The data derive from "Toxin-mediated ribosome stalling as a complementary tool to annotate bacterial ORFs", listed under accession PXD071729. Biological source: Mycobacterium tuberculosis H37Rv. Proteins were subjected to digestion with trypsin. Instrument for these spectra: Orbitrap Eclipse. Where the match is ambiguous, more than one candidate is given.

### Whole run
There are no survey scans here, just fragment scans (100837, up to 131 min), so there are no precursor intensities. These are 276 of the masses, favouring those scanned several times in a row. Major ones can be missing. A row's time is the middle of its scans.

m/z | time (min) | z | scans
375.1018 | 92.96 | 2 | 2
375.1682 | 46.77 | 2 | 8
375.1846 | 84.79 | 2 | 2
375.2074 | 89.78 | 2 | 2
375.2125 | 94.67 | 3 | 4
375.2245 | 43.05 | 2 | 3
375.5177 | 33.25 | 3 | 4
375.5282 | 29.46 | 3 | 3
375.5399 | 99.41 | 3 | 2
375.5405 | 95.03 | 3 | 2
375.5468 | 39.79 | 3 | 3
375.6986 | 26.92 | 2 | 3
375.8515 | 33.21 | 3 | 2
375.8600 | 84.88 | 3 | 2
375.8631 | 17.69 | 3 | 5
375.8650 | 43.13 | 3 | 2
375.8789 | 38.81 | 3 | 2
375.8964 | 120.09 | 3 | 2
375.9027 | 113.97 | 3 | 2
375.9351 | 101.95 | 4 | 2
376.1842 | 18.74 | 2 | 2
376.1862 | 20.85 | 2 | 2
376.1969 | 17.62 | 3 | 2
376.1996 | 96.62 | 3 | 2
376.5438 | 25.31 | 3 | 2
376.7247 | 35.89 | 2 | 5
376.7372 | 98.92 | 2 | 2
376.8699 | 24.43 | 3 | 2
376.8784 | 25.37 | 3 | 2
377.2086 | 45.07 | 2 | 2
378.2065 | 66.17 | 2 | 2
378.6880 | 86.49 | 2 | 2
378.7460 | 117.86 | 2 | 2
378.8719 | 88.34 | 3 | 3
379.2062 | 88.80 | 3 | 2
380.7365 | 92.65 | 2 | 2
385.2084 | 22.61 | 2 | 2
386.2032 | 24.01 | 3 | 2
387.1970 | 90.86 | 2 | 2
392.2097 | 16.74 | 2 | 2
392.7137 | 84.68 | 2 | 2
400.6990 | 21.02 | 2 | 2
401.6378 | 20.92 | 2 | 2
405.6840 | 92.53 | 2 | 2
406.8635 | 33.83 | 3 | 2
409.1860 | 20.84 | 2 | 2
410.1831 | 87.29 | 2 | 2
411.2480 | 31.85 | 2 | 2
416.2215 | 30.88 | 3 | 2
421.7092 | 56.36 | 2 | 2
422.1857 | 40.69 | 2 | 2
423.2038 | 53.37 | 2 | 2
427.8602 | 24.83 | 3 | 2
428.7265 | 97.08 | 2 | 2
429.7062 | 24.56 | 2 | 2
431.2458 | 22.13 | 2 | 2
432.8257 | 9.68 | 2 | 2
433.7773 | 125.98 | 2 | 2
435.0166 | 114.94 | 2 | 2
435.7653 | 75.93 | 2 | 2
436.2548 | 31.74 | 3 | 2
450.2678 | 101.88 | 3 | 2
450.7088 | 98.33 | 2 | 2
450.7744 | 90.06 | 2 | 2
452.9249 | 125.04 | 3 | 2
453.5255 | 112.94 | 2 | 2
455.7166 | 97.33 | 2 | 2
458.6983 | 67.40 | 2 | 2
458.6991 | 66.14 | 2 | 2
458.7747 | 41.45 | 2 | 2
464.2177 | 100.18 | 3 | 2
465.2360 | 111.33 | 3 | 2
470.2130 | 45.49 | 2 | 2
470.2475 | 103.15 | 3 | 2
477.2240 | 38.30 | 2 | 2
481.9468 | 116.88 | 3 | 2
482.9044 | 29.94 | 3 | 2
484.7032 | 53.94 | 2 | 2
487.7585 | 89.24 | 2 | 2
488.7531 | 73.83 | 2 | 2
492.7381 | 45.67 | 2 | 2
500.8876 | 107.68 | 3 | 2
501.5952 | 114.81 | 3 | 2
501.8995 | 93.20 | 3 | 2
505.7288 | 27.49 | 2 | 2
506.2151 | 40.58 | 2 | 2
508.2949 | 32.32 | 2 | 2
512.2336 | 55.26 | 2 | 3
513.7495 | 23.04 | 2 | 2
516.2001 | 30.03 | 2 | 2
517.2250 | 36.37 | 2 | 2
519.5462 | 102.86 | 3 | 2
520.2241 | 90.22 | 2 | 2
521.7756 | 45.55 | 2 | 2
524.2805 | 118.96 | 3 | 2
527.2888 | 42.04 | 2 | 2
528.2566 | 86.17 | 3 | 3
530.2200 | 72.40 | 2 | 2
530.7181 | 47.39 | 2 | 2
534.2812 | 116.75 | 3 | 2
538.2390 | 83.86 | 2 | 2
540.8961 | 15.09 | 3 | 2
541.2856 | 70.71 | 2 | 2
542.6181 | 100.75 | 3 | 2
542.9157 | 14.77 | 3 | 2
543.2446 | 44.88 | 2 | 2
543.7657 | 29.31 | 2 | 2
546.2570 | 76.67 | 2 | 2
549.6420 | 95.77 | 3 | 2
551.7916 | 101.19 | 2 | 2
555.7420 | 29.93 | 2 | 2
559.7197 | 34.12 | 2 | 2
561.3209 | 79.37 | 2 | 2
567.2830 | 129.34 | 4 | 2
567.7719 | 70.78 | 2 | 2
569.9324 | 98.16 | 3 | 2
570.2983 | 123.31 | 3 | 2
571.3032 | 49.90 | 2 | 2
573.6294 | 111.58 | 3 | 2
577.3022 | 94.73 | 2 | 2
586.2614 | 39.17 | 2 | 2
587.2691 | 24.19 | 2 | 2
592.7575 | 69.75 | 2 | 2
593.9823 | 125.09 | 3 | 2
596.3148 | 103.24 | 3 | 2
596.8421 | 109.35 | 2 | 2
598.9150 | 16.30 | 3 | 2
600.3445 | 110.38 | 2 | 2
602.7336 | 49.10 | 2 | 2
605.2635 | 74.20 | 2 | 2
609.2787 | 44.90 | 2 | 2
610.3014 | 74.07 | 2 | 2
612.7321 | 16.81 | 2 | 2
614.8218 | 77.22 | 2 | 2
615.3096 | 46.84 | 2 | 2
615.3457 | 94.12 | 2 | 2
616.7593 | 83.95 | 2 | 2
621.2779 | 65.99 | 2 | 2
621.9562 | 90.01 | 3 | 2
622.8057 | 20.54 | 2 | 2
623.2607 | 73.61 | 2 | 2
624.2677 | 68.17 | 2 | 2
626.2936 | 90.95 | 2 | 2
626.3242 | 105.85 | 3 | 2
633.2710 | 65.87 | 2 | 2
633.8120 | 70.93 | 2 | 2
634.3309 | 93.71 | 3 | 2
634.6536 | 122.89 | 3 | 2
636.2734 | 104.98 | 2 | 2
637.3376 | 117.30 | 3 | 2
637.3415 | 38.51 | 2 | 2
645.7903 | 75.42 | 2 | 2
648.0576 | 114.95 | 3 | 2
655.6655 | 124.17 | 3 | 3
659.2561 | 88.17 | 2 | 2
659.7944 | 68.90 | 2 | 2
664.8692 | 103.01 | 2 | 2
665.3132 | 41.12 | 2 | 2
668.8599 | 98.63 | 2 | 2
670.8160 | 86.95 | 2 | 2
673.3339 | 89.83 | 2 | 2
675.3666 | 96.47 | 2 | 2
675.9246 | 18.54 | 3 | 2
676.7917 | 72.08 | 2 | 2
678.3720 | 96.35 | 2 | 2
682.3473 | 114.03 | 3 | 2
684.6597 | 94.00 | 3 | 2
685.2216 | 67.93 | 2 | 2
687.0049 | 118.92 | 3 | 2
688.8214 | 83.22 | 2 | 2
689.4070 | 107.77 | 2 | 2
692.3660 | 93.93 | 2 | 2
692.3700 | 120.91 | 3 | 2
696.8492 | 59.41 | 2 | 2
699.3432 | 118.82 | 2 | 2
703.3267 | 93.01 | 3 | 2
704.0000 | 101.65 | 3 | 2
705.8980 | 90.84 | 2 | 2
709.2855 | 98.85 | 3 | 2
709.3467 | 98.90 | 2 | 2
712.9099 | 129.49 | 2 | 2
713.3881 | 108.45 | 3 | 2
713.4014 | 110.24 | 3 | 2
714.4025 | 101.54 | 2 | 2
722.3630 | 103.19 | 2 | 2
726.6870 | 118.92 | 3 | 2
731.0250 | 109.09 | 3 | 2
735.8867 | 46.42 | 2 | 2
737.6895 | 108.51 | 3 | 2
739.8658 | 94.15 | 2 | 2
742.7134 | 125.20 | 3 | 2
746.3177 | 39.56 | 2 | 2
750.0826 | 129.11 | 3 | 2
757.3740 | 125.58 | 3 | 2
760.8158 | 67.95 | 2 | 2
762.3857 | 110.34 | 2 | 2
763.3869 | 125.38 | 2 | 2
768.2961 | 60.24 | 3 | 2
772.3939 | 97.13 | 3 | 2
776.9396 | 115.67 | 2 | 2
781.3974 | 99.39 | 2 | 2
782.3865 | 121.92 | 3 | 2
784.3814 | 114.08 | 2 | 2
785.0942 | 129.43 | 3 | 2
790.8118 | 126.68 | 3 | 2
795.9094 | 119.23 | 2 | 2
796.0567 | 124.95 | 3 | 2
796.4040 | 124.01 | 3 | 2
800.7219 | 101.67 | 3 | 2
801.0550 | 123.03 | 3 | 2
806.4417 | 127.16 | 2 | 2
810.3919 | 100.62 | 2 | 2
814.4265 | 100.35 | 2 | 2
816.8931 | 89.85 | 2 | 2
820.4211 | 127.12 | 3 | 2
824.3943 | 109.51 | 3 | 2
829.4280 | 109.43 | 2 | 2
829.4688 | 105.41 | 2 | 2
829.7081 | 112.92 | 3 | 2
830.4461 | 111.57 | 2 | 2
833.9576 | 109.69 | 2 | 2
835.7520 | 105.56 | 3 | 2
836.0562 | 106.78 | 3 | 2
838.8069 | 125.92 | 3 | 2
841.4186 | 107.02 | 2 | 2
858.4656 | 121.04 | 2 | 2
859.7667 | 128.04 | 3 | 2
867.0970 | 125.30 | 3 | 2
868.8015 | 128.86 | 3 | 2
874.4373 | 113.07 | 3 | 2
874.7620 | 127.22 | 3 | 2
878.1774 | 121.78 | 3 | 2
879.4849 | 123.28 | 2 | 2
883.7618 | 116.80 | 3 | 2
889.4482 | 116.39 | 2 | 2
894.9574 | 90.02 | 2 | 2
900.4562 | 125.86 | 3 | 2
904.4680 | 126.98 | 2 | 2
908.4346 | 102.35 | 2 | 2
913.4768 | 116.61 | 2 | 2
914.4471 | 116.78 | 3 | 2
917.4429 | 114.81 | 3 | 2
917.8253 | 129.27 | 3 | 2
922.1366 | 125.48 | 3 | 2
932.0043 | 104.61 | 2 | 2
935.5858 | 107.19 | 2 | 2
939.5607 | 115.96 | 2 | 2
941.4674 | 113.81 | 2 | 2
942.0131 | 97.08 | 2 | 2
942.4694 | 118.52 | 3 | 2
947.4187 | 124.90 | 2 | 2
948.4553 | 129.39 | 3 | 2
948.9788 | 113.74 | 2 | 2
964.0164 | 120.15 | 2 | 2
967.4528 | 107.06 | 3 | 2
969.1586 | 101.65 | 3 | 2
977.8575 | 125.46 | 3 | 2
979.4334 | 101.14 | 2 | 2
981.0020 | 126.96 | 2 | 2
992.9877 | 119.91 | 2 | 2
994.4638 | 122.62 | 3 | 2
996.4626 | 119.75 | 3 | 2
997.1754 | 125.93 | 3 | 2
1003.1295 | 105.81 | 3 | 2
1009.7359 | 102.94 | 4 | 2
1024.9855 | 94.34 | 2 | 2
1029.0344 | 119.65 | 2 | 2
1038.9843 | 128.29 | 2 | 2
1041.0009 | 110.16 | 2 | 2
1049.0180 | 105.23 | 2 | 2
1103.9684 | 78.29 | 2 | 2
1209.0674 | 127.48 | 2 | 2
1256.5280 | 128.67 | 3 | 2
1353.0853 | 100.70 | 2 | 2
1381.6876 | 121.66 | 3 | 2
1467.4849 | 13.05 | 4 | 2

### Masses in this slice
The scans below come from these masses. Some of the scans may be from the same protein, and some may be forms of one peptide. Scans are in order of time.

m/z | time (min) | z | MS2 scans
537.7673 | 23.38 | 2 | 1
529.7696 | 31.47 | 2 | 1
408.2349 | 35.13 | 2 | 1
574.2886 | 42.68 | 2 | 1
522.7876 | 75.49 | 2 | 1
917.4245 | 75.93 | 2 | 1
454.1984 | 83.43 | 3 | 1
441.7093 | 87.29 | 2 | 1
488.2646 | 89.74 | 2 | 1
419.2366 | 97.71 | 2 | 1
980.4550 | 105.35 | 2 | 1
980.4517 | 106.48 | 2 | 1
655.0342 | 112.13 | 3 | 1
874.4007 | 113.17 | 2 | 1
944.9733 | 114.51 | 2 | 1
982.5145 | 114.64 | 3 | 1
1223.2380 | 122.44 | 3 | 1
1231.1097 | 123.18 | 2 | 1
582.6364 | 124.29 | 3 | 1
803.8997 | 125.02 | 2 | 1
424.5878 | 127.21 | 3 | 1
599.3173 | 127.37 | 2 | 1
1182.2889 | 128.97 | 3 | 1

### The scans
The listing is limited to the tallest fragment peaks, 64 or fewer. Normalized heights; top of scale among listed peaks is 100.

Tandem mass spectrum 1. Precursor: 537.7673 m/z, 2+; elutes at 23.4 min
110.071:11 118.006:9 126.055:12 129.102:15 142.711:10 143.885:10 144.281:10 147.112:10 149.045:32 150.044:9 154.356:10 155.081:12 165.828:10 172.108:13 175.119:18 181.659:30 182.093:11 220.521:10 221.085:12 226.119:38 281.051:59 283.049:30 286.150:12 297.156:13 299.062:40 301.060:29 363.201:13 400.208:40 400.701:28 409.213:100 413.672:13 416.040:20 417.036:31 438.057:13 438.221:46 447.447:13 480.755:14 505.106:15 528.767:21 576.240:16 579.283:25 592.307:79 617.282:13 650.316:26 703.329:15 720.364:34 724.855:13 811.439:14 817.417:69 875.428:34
Annotated peaks:
147.11  y1 +K
579.28  y5
650.32  y6 +A
875.43  y8 +PQ
438.22  y8^2
297.16  b3 +QAP
129.10  y1-H2O
182.09  b2-H2O
172.11  a2
528.77  precursor-H2O^2
Suggested sequence: QAPQAPSTM(ox)K, 99%
Protein: site-specific DNA-methyltransferase (adenine-specific) (hsdM, O33298)

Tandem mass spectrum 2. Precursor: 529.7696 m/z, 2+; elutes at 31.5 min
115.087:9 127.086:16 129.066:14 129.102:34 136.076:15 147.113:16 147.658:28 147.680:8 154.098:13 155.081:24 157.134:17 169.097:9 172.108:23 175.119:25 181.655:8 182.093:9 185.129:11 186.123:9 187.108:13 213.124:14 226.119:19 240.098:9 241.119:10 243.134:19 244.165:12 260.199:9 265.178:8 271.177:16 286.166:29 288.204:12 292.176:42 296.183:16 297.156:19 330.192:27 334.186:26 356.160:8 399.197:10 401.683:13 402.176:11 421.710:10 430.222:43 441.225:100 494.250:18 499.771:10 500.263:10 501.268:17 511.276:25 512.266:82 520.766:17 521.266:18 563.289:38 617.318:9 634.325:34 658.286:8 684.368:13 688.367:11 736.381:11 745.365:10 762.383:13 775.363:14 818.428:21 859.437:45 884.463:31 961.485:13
Compared with scan 1, this peptide measures about 16.00 Da lighter. Recurring here: that scan's b3 and y1. Shifted by that mass, divided by the ion's charge: scan 1's y5 to 563.29, y6 to 634.33, y8 to 859.44, y8^2 to 430.22.
Annotated peaks:
147.11  y1 +K
563.29  y5
634.33  y6 +A
762.38  y7 +Q
859.44  y8 +P
430.22  y8^2
297.16  b3 +QAP
129.10  y1-H2O
421.71  y8-NH3^2
182.09  b2-H2O
172.11  a2
520.77  precursor-H2O^2
521.27  precursor-H2O^2 iso1
Suggested sequence: QAPQAPSTMK, 99%
Protein: site-specific DNA-methyltransferase (adenine-specific) (hsdM, O33298)

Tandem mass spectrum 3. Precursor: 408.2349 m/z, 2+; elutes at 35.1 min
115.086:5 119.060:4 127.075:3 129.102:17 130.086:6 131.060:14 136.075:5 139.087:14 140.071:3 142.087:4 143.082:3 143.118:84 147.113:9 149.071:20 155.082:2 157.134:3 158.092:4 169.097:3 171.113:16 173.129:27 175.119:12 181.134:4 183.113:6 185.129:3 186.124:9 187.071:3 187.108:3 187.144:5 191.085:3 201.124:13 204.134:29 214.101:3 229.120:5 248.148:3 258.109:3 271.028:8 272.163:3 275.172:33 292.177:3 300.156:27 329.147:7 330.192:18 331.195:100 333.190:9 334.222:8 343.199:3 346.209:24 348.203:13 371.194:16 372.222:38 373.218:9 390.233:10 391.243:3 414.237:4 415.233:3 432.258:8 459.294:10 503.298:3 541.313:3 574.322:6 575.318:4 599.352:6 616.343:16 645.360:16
Annotated peaks:
147.11  y1 +K
204.13  y2 +G
275.17  y3 +A
346.21  y4 +A
459.29  y5 +I
574.32  y6 +D
645.36  y7 +A
171.11  b2 +AV
129.10  y1-H2O
130.09  y1-NH3
186.12  y2-H2O
187.11  y2-NH3
143.12  a2
300.16  internal-ADI
371.19  internal-ADIA
Suggested sequence: AVADIAAGK, 99%
Protein: Riboflavin biosynthesis protein RibBA (ribBA, P9WHF1)

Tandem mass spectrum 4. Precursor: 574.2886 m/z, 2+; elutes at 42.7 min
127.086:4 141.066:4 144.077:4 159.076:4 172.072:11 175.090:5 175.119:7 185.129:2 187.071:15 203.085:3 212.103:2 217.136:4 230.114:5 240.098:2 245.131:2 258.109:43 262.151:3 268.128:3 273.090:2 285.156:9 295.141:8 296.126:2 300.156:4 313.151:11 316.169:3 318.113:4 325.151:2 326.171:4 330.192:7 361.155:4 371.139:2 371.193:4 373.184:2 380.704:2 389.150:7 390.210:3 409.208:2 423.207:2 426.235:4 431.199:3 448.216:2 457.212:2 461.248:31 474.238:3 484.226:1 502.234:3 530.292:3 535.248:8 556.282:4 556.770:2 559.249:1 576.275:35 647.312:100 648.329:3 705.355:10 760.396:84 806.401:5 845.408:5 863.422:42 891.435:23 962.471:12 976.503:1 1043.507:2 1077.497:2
Annotated peaks:
175.12  y1 +R
448.22  y4 +ASD
535.25  y5 +S
648.33  y6 +I
705.36  y7 +G
806.40  y8 +T
863.42  y9 +G
976.50  y10 +I
172.07  b2 +NG
285.16  b3 +I
845.41  y9-H2O
423.21  y9-H2O^2
268.13  b3-NH3
325.15  b4-NH3
144.08  a2
Suggested sequence: NGIGTGISASDR, 99%
Protein: Riboflavin biosynthesis protein RibBA (ribBA, P9WHF1)
Likely co-fragmented peptide: ADAMLADAQSR, charge 2, m/z 574.77; its peaks: b2 187.07, b3 258.11, y2 262.15, b4 389.15, y3 390.21, y4 461.25, b5 502.23, y5 576.28, y6 647.31, y7 760.40, y8 891.44, y9 962.47, y10 1077.50

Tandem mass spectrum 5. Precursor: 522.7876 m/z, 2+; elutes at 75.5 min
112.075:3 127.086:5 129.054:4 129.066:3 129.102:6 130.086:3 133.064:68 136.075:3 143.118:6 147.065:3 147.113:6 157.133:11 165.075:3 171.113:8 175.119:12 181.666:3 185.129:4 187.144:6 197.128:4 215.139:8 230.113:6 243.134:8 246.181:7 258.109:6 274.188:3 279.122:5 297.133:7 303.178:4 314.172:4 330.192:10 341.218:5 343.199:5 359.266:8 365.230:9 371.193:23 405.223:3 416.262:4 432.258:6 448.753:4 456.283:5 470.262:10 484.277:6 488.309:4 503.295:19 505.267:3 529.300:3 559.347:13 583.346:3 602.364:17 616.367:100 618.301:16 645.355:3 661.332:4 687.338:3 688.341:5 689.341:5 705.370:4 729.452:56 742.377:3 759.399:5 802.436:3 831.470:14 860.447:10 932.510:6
Annotated peaks:
175.12  y1 +R
274.19  y2 +V
645.36  y5 +EEI
759.40  y6 +N
860.45  y7 +T
185.13  b2 +AL
742.38  y6-NH3
157.13  a2
Suggested sequence: ALTNEEIVR, 90%
Protein: site-specific DNA-methyltransferase (adenine-specific) (hsdM, O33298)
Likely co-fragmented peptide: LTTQVSLAGR, charge 2, m/z 523.30; its peaks: b2 215.14, y3 303.18, y4 416.26, y5 503.30, y6 602.36, y8 831.47, y9 932.51

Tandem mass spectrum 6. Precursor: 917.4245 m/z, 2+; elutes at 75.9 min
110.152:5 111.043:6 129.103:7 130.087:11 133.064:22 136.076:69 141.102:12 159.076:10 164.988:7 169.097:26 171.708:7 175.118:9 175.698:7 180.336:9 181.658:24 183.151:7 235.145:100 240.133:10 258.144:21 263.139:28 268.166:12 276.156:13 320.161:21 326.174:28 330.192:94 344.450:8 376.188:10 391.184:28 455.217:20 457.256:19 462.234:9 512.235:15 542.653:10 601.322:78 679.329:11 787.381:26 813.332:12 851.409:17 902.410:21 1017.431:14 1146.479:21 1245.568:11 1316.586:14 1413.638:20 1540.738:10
Annotated peaks:
276.16  y2 +EK
391.18  y3 +D
601.32  y5 +PI
787.38  y7 +GE
902.41  y8 +D
1017.43  y9 +D
1146.48  y10 +E
1316.59  y12 +AV
1413.64  y13 +P
263.14  b2 +YV
320.16  b3 +G
129.10  y1-H2O
130.09  y1-NH3
258.14  y2-H2O
235.15  a2
141.10  internal-PA-CO
159.08  internal-GT
169.10  internal-PA
268.17  internal-PAV
326.17  internal-PID
455.22  internal-EPID
512.24  internal-PAVED
136.08  Y immonium
Suggested sequence: YVGTPAVEDDGEPIDEK, 99%
Protein: site-specific DNA-methyltransferase (adenine-specific) (hsdM, O33298)

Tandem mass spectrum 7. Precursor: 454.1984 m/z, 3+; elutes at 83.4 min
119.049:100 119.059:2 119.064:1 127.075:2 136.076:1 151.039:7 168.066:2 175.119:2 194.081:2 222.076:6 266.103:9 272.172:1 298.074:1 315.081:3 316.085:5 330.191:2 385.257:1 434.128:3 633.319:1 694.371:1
Annotated peaks:
175.12  y1 +R
633.32  y5
Suggested sequence: DEGSMAHTDELR, 60%
Protein: Riboflavin biosynthesis protein RibBA (ribBA, P9WHF1), if the peptide is right

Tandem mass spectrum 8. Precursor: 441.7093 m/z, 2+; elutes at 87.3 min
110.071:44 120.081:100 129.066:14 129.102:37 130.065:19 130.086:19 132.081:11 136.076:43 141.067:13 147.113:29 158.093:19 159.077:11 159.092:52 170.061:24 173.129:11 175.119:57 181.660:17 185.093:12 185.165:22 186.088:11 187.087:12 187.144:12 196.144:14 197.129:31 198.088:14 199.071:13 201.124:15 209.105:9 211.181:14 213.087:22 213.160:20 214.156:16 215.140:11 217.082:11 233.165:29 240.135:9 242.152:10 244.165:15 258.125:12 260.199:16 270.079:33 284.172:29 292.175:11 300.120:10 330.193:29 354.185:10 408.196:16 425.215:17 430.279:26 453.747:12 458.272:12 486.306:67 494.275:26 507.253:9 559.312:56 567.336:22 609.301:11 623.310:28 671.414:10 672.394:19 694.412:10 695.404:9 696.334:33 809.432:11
Annotated peaks:
175.12  y1 +R
494.28  y4 +TFA
609.30  y5 +D
696.33  y6 +S
158.09  y1-NH3
120.08  F immonium
159.09  W immonium
Suggested sequence: WSDTFAR, 98%
Protein: site-specific DNA-methyltransferase (adenine-specific) (hsdM, O33298)

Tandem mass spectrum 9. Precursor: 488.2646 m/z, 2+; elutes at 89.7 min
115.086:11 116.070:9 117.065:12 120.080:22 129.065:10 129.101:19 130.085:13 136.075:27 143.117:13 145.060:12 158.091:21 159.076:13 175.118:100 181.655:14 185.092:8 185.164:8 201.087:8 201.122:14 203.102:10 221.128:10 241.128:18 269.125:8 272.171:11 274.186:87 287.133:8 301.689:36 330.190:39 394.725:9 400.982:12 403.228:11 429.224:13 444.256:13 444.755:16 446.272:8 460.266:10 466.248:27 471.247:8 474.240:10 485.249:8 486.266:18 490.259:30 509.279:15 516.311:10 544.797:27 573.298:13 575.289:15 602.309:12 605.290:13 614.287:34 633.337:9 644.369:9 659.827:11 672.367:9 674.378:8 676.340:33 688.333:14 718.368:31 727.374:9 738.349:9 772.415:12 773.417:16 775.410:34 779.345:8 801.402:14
Annotated peaks:
175.12  y1 +R
403.23  y3 +VE
490.26  y4 +S
605.29  y5 +D
718.37  y6 +L
486.27  b4
573.30  b5 +S
672.37  b6 +V
801.40  b7 +E
158.09  y1-NH3
287.13  y2-NH3
429.22  y7-NH3^2
241.13  b2-NH3
644.37  a6
Suggested sequence: TRLDSVER, 99%
Protein: Riboflavin biosynthesis protein RibBA (ribBA, P9WHF1)

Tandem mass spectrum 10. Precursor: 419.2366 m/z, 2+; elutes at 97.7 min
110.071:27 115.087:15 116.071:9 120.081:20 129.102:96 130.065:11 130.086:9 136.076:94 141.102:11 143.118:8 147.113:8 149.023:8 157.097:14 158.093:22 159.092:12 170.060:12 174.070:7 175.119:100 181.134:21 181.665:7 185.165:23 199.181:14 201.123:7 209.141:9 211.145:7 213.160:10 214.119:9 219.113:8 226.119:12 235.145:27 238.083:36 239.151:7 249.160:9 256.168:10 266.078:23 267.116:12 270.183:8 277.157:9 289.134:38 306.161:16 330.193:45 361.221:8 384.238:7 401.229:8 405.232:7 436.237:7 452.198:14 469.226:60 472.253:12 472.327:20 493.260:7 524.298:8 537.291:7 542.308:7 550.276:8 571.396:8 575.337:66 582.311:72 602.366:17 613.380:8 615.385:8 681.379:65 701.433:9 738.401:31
Annotated peaks:
175.12  y1 +R
306.16  y2 +M
469.23  y3 +Y
582.31  y4 +L
681.38  y5 +V
157.10  b2 +GV
256.17  b3 +V
158.09  y1-NH3
289.13  y2-NH3
452.20  y3-NH3
129.10  a2
185.17  internal-VL-CO
213.16  internal-VL
249.16  internal-LY-CO
277.16  internal-LY
136.08  Y immonium
Suggested sequence: GVVLYMR, 98%
Protein: Riboflavin biosynthesis protein RibBA (ribBA, P9WHF1)

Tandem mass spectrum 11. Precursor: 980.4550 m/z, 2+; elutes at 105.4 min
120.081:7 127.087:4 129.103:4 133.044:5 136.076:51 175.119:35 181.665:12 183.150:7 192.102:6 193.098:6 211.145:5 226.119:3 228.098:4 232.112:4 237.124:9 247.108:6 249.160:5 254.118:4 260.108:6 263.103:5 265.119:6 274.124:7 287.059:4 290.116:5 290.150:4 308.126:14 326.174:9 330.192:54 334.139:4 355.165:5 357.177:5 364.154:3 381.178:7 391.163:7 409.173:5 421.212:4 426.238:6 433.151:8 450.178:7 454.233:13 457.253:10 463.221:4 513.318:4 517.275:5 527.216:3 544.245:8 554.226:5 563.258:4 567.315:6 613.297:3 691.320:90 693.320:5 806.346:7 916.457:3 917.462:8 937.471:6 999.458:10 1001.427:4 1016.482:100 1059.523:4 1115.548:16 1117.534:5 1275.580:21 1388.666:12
Annotated peaks:
175.12  y1 +R
290.15  y2 +D
450.18  y3 +C(cam)
563.26  y4 +I
691.32  y6 +GA
806.35  y7 +D
1016.48  y9 +PL
1115.55  y10 +V
1275.58  y11 +C(cam)
1388.67  y12 +L
265.12  b2 +YT
409.17  b4 +SG
433.15  y3-NH3
999.46  y9-NH3
247.11  b2-H2O
334.14  b3-H2O
391.16  b4-H2O
554.23  b5-H2O
237.12  a2
381.18  a4
183.15  internal-PL-CO
211.15  internal-PL
232.11  internal-C(cam)V-CO
260.11  internal-C(cam)V
274.12  internal-LC(cam)
290.12  internal-SGY-H2O
308.13  internal-SGY
326.17  internal-PLD
357.18  internal-LDGA
421.21  internal-SGYL
454.23  internal-PLDGA
567.32  internal-PLDGAI
133.04  C(cam) immonium
136.08  Y immonium
Suggested sequence: YTSGYLC(cam)VPLDGAIC(cam)DR, 99%
Protein: Riboflavin biosynthesis protein RibBA (ribBA, P9WHF1)

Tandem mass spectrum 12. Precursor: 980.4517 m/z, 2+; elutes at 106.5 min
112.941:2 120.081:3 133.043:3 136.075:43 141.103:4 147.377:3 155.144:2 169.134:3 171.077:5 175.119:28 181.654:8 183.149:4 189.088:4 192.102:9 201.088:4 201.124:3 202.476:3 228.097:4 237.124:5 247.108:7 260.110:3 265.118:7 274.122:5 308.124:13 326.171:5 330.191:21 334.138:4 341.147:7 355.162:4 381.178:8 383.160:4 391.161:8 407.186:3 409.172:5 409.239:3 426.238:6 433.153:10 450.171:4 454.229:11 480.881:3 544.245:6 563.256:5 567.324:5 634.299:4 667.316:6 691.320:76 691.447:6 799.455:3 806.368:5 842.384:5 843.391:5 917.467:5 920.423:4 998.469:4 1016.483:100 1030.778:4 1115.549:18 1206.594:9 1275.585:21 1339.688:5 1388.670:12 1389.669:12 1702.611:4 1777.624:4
Same precursor as scan 11. Shared peaks include scan 11's y1, y3, y4, y6, y9, y10, y11 and y12.
Annotated peaks:
175.12  y1 +R
450.17  y3 +C(cam)D
563.26  y4 +I
634.30  y5 +A
691.32  y6 +G
1016.48  y9 +PLD
1115.55  y10 +V
1275.59  y11 +C(cam)
1388.67  y12 +L
265.12  b2 +YT
409.17  b4 +SG
433.15  y3-NH3
998.47  y9-H2O
247.11  b2-H2O
334.14  b3-H2O
391.16  b4-H2O
667.32  b6-H2O
237.12  a2
381.18  a4
171.08  internal-TS-H2O
189.09  internal-TS
274.12  internal-LC(cam)
308.12  internal-SGY
326.17  internal-PLD
454.23  internal-PLDGA
133.04  C(cam) immonium
136.08  Y immonium
1389.67  y12 iso1
Suggested sequence: YTSGYLC(cam)VPLDGAIC(cam)DR, 99%
Protein: Riboflavin biosynthesis protein RibBA (ribBA, P9WHF1)

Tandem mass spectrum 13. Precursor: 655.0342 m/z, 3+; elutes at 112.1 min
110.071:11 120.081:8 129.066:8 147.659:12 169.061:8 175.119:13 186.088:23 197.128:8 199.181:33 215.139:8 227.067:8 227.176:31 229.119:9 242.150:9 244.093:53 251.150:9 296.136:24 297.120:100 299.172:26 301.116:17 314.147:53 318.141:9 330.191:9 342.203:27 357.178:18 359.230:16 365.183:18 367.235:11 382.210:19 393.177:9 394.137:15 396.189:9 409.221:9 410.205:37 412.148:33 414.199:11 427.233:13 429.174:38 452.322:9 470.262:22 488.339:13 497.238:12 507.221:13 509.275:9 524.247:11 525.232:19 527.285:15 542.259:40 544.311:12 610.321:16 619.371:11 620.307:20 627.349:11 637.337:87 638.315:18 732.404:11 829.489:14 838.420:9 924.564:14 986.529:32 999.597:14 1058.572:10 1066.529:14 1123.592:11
Annotated peaks: none
Suggested sequence: no reliable match

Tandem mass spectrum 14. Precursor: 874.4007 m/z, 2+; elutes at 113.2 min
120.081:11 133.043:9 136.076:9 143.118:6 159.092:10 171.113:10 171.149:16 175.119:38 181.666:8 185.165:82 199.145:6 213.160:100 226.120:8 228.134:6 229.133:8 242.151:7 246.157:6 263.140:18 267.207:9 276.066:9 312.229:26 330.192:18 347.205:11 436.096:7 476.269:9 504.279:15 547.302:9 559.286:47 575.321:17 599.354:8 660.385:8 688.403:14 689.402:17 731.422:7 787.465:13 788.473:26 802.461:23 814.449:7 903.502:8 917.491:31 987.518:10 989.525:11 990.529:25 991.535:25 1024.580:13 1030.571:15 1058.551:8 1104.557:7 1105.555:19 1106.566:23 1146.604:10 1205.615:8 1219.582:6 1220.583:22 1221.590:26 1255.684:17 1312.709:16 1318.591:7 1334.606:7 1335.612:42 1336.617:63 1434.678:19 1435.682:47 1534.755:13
Annotated peaks:
175.12  y1 +R
246.16  y2 +A
476.27  y4 +MV
547.30  y5 +A
660.39  y6 +L
731.42  y7 +A
802.46  y8 +A
917.49  y9 +D
1030.57  y10 +L
1255.68  y12 +PQ
1312.71  y13 +G
276.07  b2 +C(cam)D
436.10  b3 +C(cam)
229.13  y2-NH3
133.04  a1
Suggested sequence: C(cam)DC(cam)GPQLDAALAMVAR, 99%
Protein: Riboflavin biosynthesis protein RibBA (ribBA, P9WHF1)
Likely co-fragmented peptide: VLVVDDDSDVLASLER, charge 2, m/z 872.95; its peaks: b2 213.16, b3 312.23, y4 504.28, y6 688.40, y7 787.47, y9 989.53, y10 1104.56, y11 1219.58, y12 1334.61

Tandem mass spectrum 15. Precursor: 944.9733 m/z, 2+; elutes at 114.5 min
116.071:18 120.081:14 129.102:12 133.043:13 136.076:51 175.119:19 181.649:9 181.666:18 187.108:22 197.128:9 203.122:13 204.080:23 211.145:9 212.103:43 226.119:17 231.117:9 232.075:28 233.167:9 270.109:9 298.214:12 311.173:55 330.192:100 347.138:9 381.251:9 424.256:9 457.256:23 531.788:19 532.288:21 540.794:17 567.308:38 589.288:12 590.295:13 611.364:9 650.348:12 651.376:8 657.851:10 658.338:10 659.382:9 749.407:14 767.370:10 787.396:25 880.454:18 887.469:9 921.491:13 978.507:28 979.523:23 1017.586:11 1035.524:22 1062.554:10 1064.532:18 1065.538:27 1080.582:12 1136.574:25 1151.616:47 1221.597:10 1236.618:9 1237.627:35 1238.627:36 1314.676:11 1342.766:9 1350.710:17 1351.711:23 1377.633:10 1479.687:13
Annotated peaks:
116.07  y1 +P
187.11  y2 +A
347.14  y3 +C(cam)
231.12  b2 +MV
767.37  b8
880.45  b9 +L
979.52  b10 +V
1080.58  b11 +T
1151.62  b12 +A
1314.68  b13 +Y
1062.55  b11-H2O
203.12  a2
270.11  internal-GPD
381.25  internal-PGLL
133.04  C(cam) immonium
136.08  Y immonium
Suggested sequence: MVGPDPGLLVTAYAGVC(cam)AP via the M+1 peak, 99%
Protein: 3-dehydroquinate synthase (aroB, P9WPX9)

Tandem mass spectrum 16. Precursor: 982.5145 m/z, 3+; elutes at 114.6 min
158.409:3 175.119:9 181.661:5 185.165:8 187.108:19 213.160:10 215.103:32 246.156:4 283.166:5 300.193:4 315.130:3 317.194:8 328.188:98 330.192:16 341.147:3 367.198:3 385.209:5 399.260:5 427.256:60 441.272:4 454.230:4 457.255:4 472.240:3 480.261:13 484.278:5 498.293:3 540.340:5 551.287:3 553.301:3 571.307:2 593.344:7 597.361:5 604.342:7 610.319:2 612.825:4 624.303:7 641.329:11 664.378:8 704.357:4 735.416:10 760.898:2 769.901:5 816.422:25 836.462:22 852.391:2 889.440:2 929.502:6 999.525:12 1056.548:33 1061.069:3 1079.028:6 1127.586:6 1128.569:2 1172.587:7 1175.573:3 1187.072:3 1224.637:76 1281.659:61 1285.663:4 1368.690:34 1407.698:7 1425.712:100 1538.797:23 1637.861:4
Annotated peaks:
175.12  y1 +R
246.16  y2 +A
604.34  y6
816.42  y8 +PD
929.50  y9 +L
1172.59  y11 +DQ
1285.66  y12 +L
735.42  y14^2 +AL
1061.07  y21^2
315.13  b3 +QAD
641.33  b6 +INV
624.30  b6-NH3
Suggested sequence: QADINVPSPPATPSTALLDQLPDTGLSAR, 90%
Protein: Uncharacterized protein Rv2102 (Rv2102, O53500)
Likely co-fragmented peptide: DVIVIGSGPAGYTAALYAAR, charge 2, m/z 983.03; its peaks: b2 215.10, y3 317.19, b3 328.19, b4 427.26, b5 540.34, y5 593.34, b6 597.36, y6 664.38, y8 836.46, y9 999.53, y10 1056.55, y11 1127.59, y12 1224.64, y13 1281.66, y14 1368.69, y15 1425.71, y16 1538.80, y17 1637.86

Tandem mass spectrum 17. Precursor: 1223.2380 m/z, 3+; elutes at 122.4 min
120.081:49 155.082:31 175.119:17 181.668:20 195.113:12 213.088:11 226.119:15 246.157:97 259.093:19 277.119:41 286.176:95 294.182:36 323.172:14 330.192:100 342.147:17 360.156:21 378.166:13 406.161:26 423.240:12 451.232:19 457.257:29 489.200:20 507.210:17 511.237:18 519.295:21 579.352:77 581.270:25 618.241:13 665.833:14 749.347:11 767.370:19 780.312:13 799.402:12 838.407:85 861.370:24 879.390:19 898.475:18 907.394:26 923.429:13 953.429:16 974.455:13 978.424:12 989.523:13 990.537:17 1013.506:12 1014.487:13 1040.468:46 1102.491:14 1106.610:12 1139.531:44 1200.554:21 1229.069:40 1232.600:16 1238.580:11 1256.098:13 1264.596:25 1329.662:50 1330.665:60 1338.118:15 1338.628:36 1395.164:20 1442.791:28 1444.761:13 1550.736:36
Annotated peaks:
175.12  y1 +R
246.16  y2 +A
581.27  y5 +YGD
767.37  y7 +SV
838.41  y8 +A
953.43  y9 +D
1040.47  y10 +S
1550.74  y15
923.43  y18^2 +HSA
1102.49  y21^2 +DQD
1200.55  y23^2 +PV
1229.07  y24^2 +G
1338.12  y26^2 +FA
378.17  b3 +ETF
507.21  b4 +E
780.31  b7 +ESG
1139.53  b10 +VLF
1264.60  b24^2
213.09  b2-H2O
360.16  b3-H2O
489.20  b4-H2O
618.24  b5-H2O
861.37  b8-H2O
974.46  b9-H2O
155.08  internal-GP
226.12  internal-AGP
259.09  internal-EE
277.12  internal-FE
406.16  internal-FEE
120.08  F immonium
1338.63  y26^2 iso1
Suggested sequence: ETFEESGVLFAGPVDQDHSAPNSIVSDASVYGDAR via the M+1 peak, 99%
Protein: Conserved protein (Rv3040c, O53287)

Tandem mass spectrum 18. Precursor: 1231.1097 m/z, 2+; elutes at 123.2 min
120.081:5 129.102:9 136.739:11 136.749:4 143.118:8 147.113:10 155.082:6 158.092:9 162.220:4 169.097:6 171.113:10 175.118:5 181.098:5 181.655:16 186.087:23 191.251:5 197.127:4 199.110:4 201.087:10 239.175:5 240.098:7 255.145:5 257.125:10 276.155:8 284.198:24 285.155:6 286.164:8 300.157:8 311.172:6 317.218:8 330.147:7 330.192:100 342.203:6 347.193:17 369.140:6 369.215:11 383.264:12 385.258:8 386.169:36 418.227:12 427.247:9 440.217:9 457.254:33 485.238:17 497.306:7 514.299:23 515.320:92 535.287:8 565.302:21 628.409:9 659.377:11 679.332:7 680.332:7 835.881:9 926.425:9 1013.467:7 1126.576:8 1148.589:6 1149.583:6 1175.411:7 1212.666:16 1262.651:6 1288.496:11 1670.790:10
Annotated peaks:
147.11  y1 +K
276.16  y2 +E
347.19  y3 +A
418.23  y4 +A
565.30  y5 +F
171.11  b2 +AV
284.20  b3 +I
383.26  b4 +V
1126.58  b10
835.88  b15^2
129.10  y1-H2O
143.12  a2
120.08  F immonium
Suggested sequence: AVIVIDDEDRENEGDLIFAAEK, 90%
Protein: Riboflavin biosynthesis protein RibBA (ribBA, P9WHF1)

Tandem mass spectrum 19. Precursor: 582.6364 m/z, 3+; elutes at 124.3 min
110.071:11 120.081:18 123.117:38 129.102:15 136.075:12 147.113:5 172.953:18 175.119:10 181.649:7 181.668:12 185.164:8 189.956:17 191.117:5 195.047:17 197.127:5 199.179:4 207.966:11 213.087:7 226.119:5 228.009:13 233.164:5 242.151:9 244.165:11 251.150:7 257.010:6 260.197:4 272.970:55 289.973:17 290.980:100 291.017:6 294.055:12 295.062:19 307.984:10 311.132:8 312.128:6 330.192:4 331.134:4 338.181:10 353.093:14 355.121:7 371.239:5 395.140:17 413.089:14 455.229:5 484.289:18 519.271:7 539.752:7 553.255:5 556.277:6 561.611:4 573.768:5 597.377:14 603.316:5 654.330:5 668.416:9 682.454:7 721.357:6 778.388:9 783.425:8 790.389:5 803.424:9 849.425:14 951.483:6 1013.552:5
Annotated peaks:
147.11  y1 +K
260.20  y2 +I
484.29  y4 +SH
597.38  y5 +I
668.42  y6 +A
783.43  y7 +D
242.15  b2 +LQ
721.36  b7
778.39  b8 +G
849.43  b9 +A
539.75  b11^2 +ND
129.10  y1-H2O
951.48  y9-NH3
110.07  H immonium
Suggested sequence: LQLHGGDGANDAISHIK, 99%
Protein: Probable carboxylesterase Culp3 (cut3, P9WP39)

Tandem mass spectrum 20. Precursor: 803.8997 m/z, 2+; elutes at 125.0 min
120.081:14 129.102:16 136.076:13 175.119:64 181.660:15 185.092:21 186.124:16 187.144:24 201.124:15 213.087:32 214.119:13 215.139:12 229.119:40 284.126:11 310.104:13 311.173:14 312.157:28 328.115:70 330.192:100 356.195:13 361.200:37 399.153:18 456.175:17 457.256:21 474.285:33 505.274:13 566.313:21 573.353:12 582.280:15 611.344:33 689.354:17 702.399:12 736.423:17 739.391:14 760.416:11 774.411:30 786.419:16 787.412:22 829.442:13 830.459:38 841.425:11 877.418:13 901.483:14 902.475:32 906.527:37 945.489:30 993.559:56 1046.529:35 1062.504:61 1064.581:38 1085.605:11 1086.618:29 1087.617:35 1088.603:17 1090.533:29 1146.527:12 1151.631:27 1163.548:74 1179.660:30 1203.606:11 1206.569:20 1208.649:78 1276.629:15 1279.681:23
Annotated peaks:
175.12  y1 +R
566.31  y4 +FLM
736.42  y6 +AV
906.53  y8 +GL
993.56  y9 +S
1151.63  y11 +SA
1208.65  y12 +G
1279.68  y13 +A
213.09  b2 +DP
328.12  b3 +D
399.15  b4 +A
456.18  b5 +G
689.35  y14-NH3^2
310.10  b3-H2O
185.09  a2
284.13  internal-PDA
120.08  F immonium
Suggested sequence: DPDAGSASGLAVFLMR, 99%
Protein: Conserved protein (Rv3040c, O53287)
Likely co-fragmented peptide: IDTLTC(cam)QYHLWR, charge 2, m/z 803.40; its peaks: b2 229.12, y2 361.20, y3 474.29, y4 611.34, y5 774.41, y7 1062.50, y8 1163.55, y9 1276.63

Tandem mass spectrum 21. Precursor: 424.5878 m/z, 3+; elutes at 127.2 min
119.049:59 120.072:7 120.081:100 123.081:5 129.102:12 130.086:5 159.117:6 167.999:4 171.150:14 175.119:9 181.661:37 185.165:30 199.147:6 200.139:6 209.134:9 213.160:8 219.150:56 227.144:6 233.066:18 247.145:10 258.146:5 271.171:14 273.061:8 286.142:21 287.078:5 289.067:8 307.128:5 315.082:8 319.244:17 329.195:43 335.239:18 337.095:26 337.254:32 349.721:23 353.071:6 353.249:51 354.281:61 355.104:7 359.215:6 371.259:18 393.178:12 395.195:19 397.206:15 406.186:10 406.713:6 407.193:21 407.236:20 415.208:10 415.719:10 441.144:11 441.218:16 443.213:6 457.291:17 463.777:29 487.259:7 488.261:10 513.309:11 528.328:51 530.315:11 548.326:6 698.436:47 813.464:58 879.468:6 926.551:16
Annotated peaks:
175.12  y1 +R
329.20  y3 +PG
457.29  y4 +K
528.33  y5 +A
698.44  y7 +GL
349.72  y7^2
813.46  y8 +D
407.24  y8^2
926.55  y9 +L
463.78  y9^2
513.31  y10^2 +V
247.15  b2 +FV
219.15  a2
171.15  internal-VV-CO
185.17  internal-VL-CO
199.15  internal-VV
200.14  internal-AK
213.16  internal-VL
286.14  internal-LDG
120.08  F immonium
Suggested sequence: FVVLDGLAKPGR, 99%
Protein: 3-dehydroquinate synthase (aroB, P9WPX9)

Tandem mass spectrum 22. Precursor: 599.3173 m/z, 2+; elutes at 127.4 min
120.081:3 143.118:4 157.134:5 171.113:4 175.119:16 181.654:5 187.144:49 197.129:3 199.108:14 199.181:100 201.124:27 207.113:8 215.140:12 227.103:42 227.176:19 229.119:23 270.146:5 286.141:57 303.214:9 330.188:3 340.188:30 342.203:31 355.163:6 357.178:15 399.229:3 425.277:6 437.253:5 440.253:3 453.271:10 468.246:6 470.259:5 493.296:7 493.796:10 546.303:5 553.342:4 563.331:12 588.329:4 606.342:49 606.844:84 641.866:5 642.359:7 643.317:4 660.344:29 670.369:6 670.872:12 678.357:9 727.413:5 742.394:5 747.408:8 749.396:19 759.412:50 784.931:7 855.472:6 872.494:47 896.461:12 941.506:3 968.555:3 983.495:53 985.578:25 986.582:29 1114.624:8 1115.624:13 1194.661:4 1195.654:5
Annotated peaks:
175.12  y1 +R
563.33  y4 +FLQ
678.36  y5 +D
749.40  y6 +A
896.46  y7 +F
983.50  y8 +S
215.14  b2 +TL
546.30  y4-NH3
660.34  y5-H2O
197.13  b2-H2O
187.14  a2
120.08  F immonium
Suggested sequence: TLSFADFLQR, 99%
Protein: Conserved protein (Rv3040c, O53287)
Likely co-fragmented peptide: LIDLGAPEIIVNNEKR, charge 3, m/z 598.68; its peaks: b2 227.18, y2 303.21, b3 342.20, y6 759.41, y7 872.49, y8 985.58, y9 1114.62

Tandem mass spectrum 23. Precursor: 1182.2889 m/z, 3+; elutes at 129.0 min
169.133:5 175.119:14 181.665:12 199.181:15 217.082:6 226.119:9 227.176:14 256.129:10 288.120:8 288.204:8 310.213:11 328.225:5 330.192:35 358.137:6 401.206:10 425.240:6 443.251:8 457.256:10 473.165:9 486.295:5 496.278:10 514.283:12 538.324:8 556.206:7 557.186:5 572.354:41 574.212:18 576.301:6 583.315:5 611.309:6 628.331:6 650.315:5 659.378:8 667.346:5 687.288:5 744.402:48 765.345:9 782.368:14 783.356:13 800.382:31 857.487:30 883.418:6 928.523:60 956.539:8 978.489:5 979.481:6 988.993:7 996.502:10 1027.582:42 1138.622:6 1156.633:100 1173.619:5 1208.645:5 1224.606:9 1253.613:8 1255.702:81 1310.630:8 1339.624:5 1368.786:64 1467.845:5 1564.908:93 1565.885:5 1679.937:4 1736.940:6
Annotated peaks: none
Suggested sequence: no confident match
A peptide near this m/z would explain some peaks: LLTDANGDPVLVEVALGDNAVLR, charge 2, m/z 1182.64; its peaks: y1 175.12, b2 227.18, y2 288.20, b3 328.23, b4 443.25, b5 514.28, y5 572.35, b6 628.33, y7 744.40, b8 800.38, y8 857.49, y9 928.52, b10 996.50, y10 1027.58, y11 1156.63, b12 1208.65, y12 1255.70, y13 1368.79, y14 1467.85, y15 1564.91, y16 1679.94

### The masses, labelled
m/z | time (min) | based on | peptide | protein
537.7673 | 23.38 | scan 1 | QAPQAPSTM(ox)K | hsdM
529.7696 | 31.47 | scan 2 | QAPQAPSTMK | hsdM
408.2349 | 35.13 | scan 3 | AVADIAAGK | ribBA
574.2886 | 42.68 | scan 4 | NGIGTGISASDR | ribBA
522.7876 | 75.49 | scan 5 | ALTNEEIVR | hsdM
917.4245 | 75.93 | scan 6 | YVGTPAVEDDGEPIDEK | hsdM
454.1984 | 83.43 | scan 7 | DEGSMAHTDELR (uncertain) | ribBA, if the peptide is right
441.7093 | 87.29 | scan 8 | WSDTFAR | hsdM
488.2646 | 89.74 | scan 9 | TRLDSVER | ribBA
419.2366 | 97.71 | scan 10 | GVVLYMR | ribBA
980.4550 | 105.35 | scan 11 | YTSGYLC(cam)VPLDGAIC(cam)DR | ribBA
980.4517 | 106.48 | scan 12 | YTSGYLC(cam)VPLDGAIC(cam)DR | ribBA
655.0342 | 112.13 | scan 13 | not assigned | -
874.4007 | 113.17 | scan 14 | C(cam)DC(cam)GPQLDAALAMVAR | ribBA
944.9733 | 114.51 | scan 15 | MVGPDPGLLVTAYAGVC(cam)AP via the M+1 peak | aroB
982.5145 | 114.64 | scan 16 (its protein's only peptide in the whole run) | QADINVPSPPATPSTALLDQLPDTGLSAR | Rv2102 (rests on one peptide)
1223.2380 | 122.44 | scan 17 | ETFEESGVLFAGPVDQDHSAPNSIVSDASVYGDAR via the M+1 peak | Conserved protein (O53287)
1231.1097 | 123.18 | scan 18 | AVIVIDDEDRENEGDLIFAAEK | ribBA
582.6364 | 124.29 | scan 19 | LQLHGGDGANDAISHIK | cut3
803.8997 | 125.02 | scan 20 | DPDAGSASGLAVFLMR | Conserved protein (O53287)
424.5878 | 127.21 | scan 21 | FVVLDGLAKPGR | aroB
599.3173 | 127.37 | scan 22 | TLSFADFLQR | Conserved protein (O53287)
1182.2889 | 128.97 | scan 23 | not assigned | -

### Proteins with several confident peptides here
- Scans 1, 2, 5, 6 and 8: 4 peptides of site-specific DNA-methyltransferase (adenine-specific) (hsdM, O33298). These scans cover residues 7-16, 285-291, 438-446 and 494-510 of its 540 residues.
- Scans 3, 4, 9, 10, 11, 12, 14 and 18: 7 peptides of Riboflavin biosynthesis protein RibBA (ribBA, P9WHF1). These scans cover residues 2-40, 52-68, 94-105, 275-290 and 294-300 of its 425 residues. Scan 7 may belong here too.
- Scans 15 and 21: 2 peptides of 3-dehydroquinate synthase (aroB, P9WPX9). These scans cover residues 332-362 of its 362 residues.
- Scans 17, 20 and 22: 3 peptides of Conserved protein (Rv3040c, O53287). These scans cover residues 25-40, 103-137 and 144-153 of its 288 residues.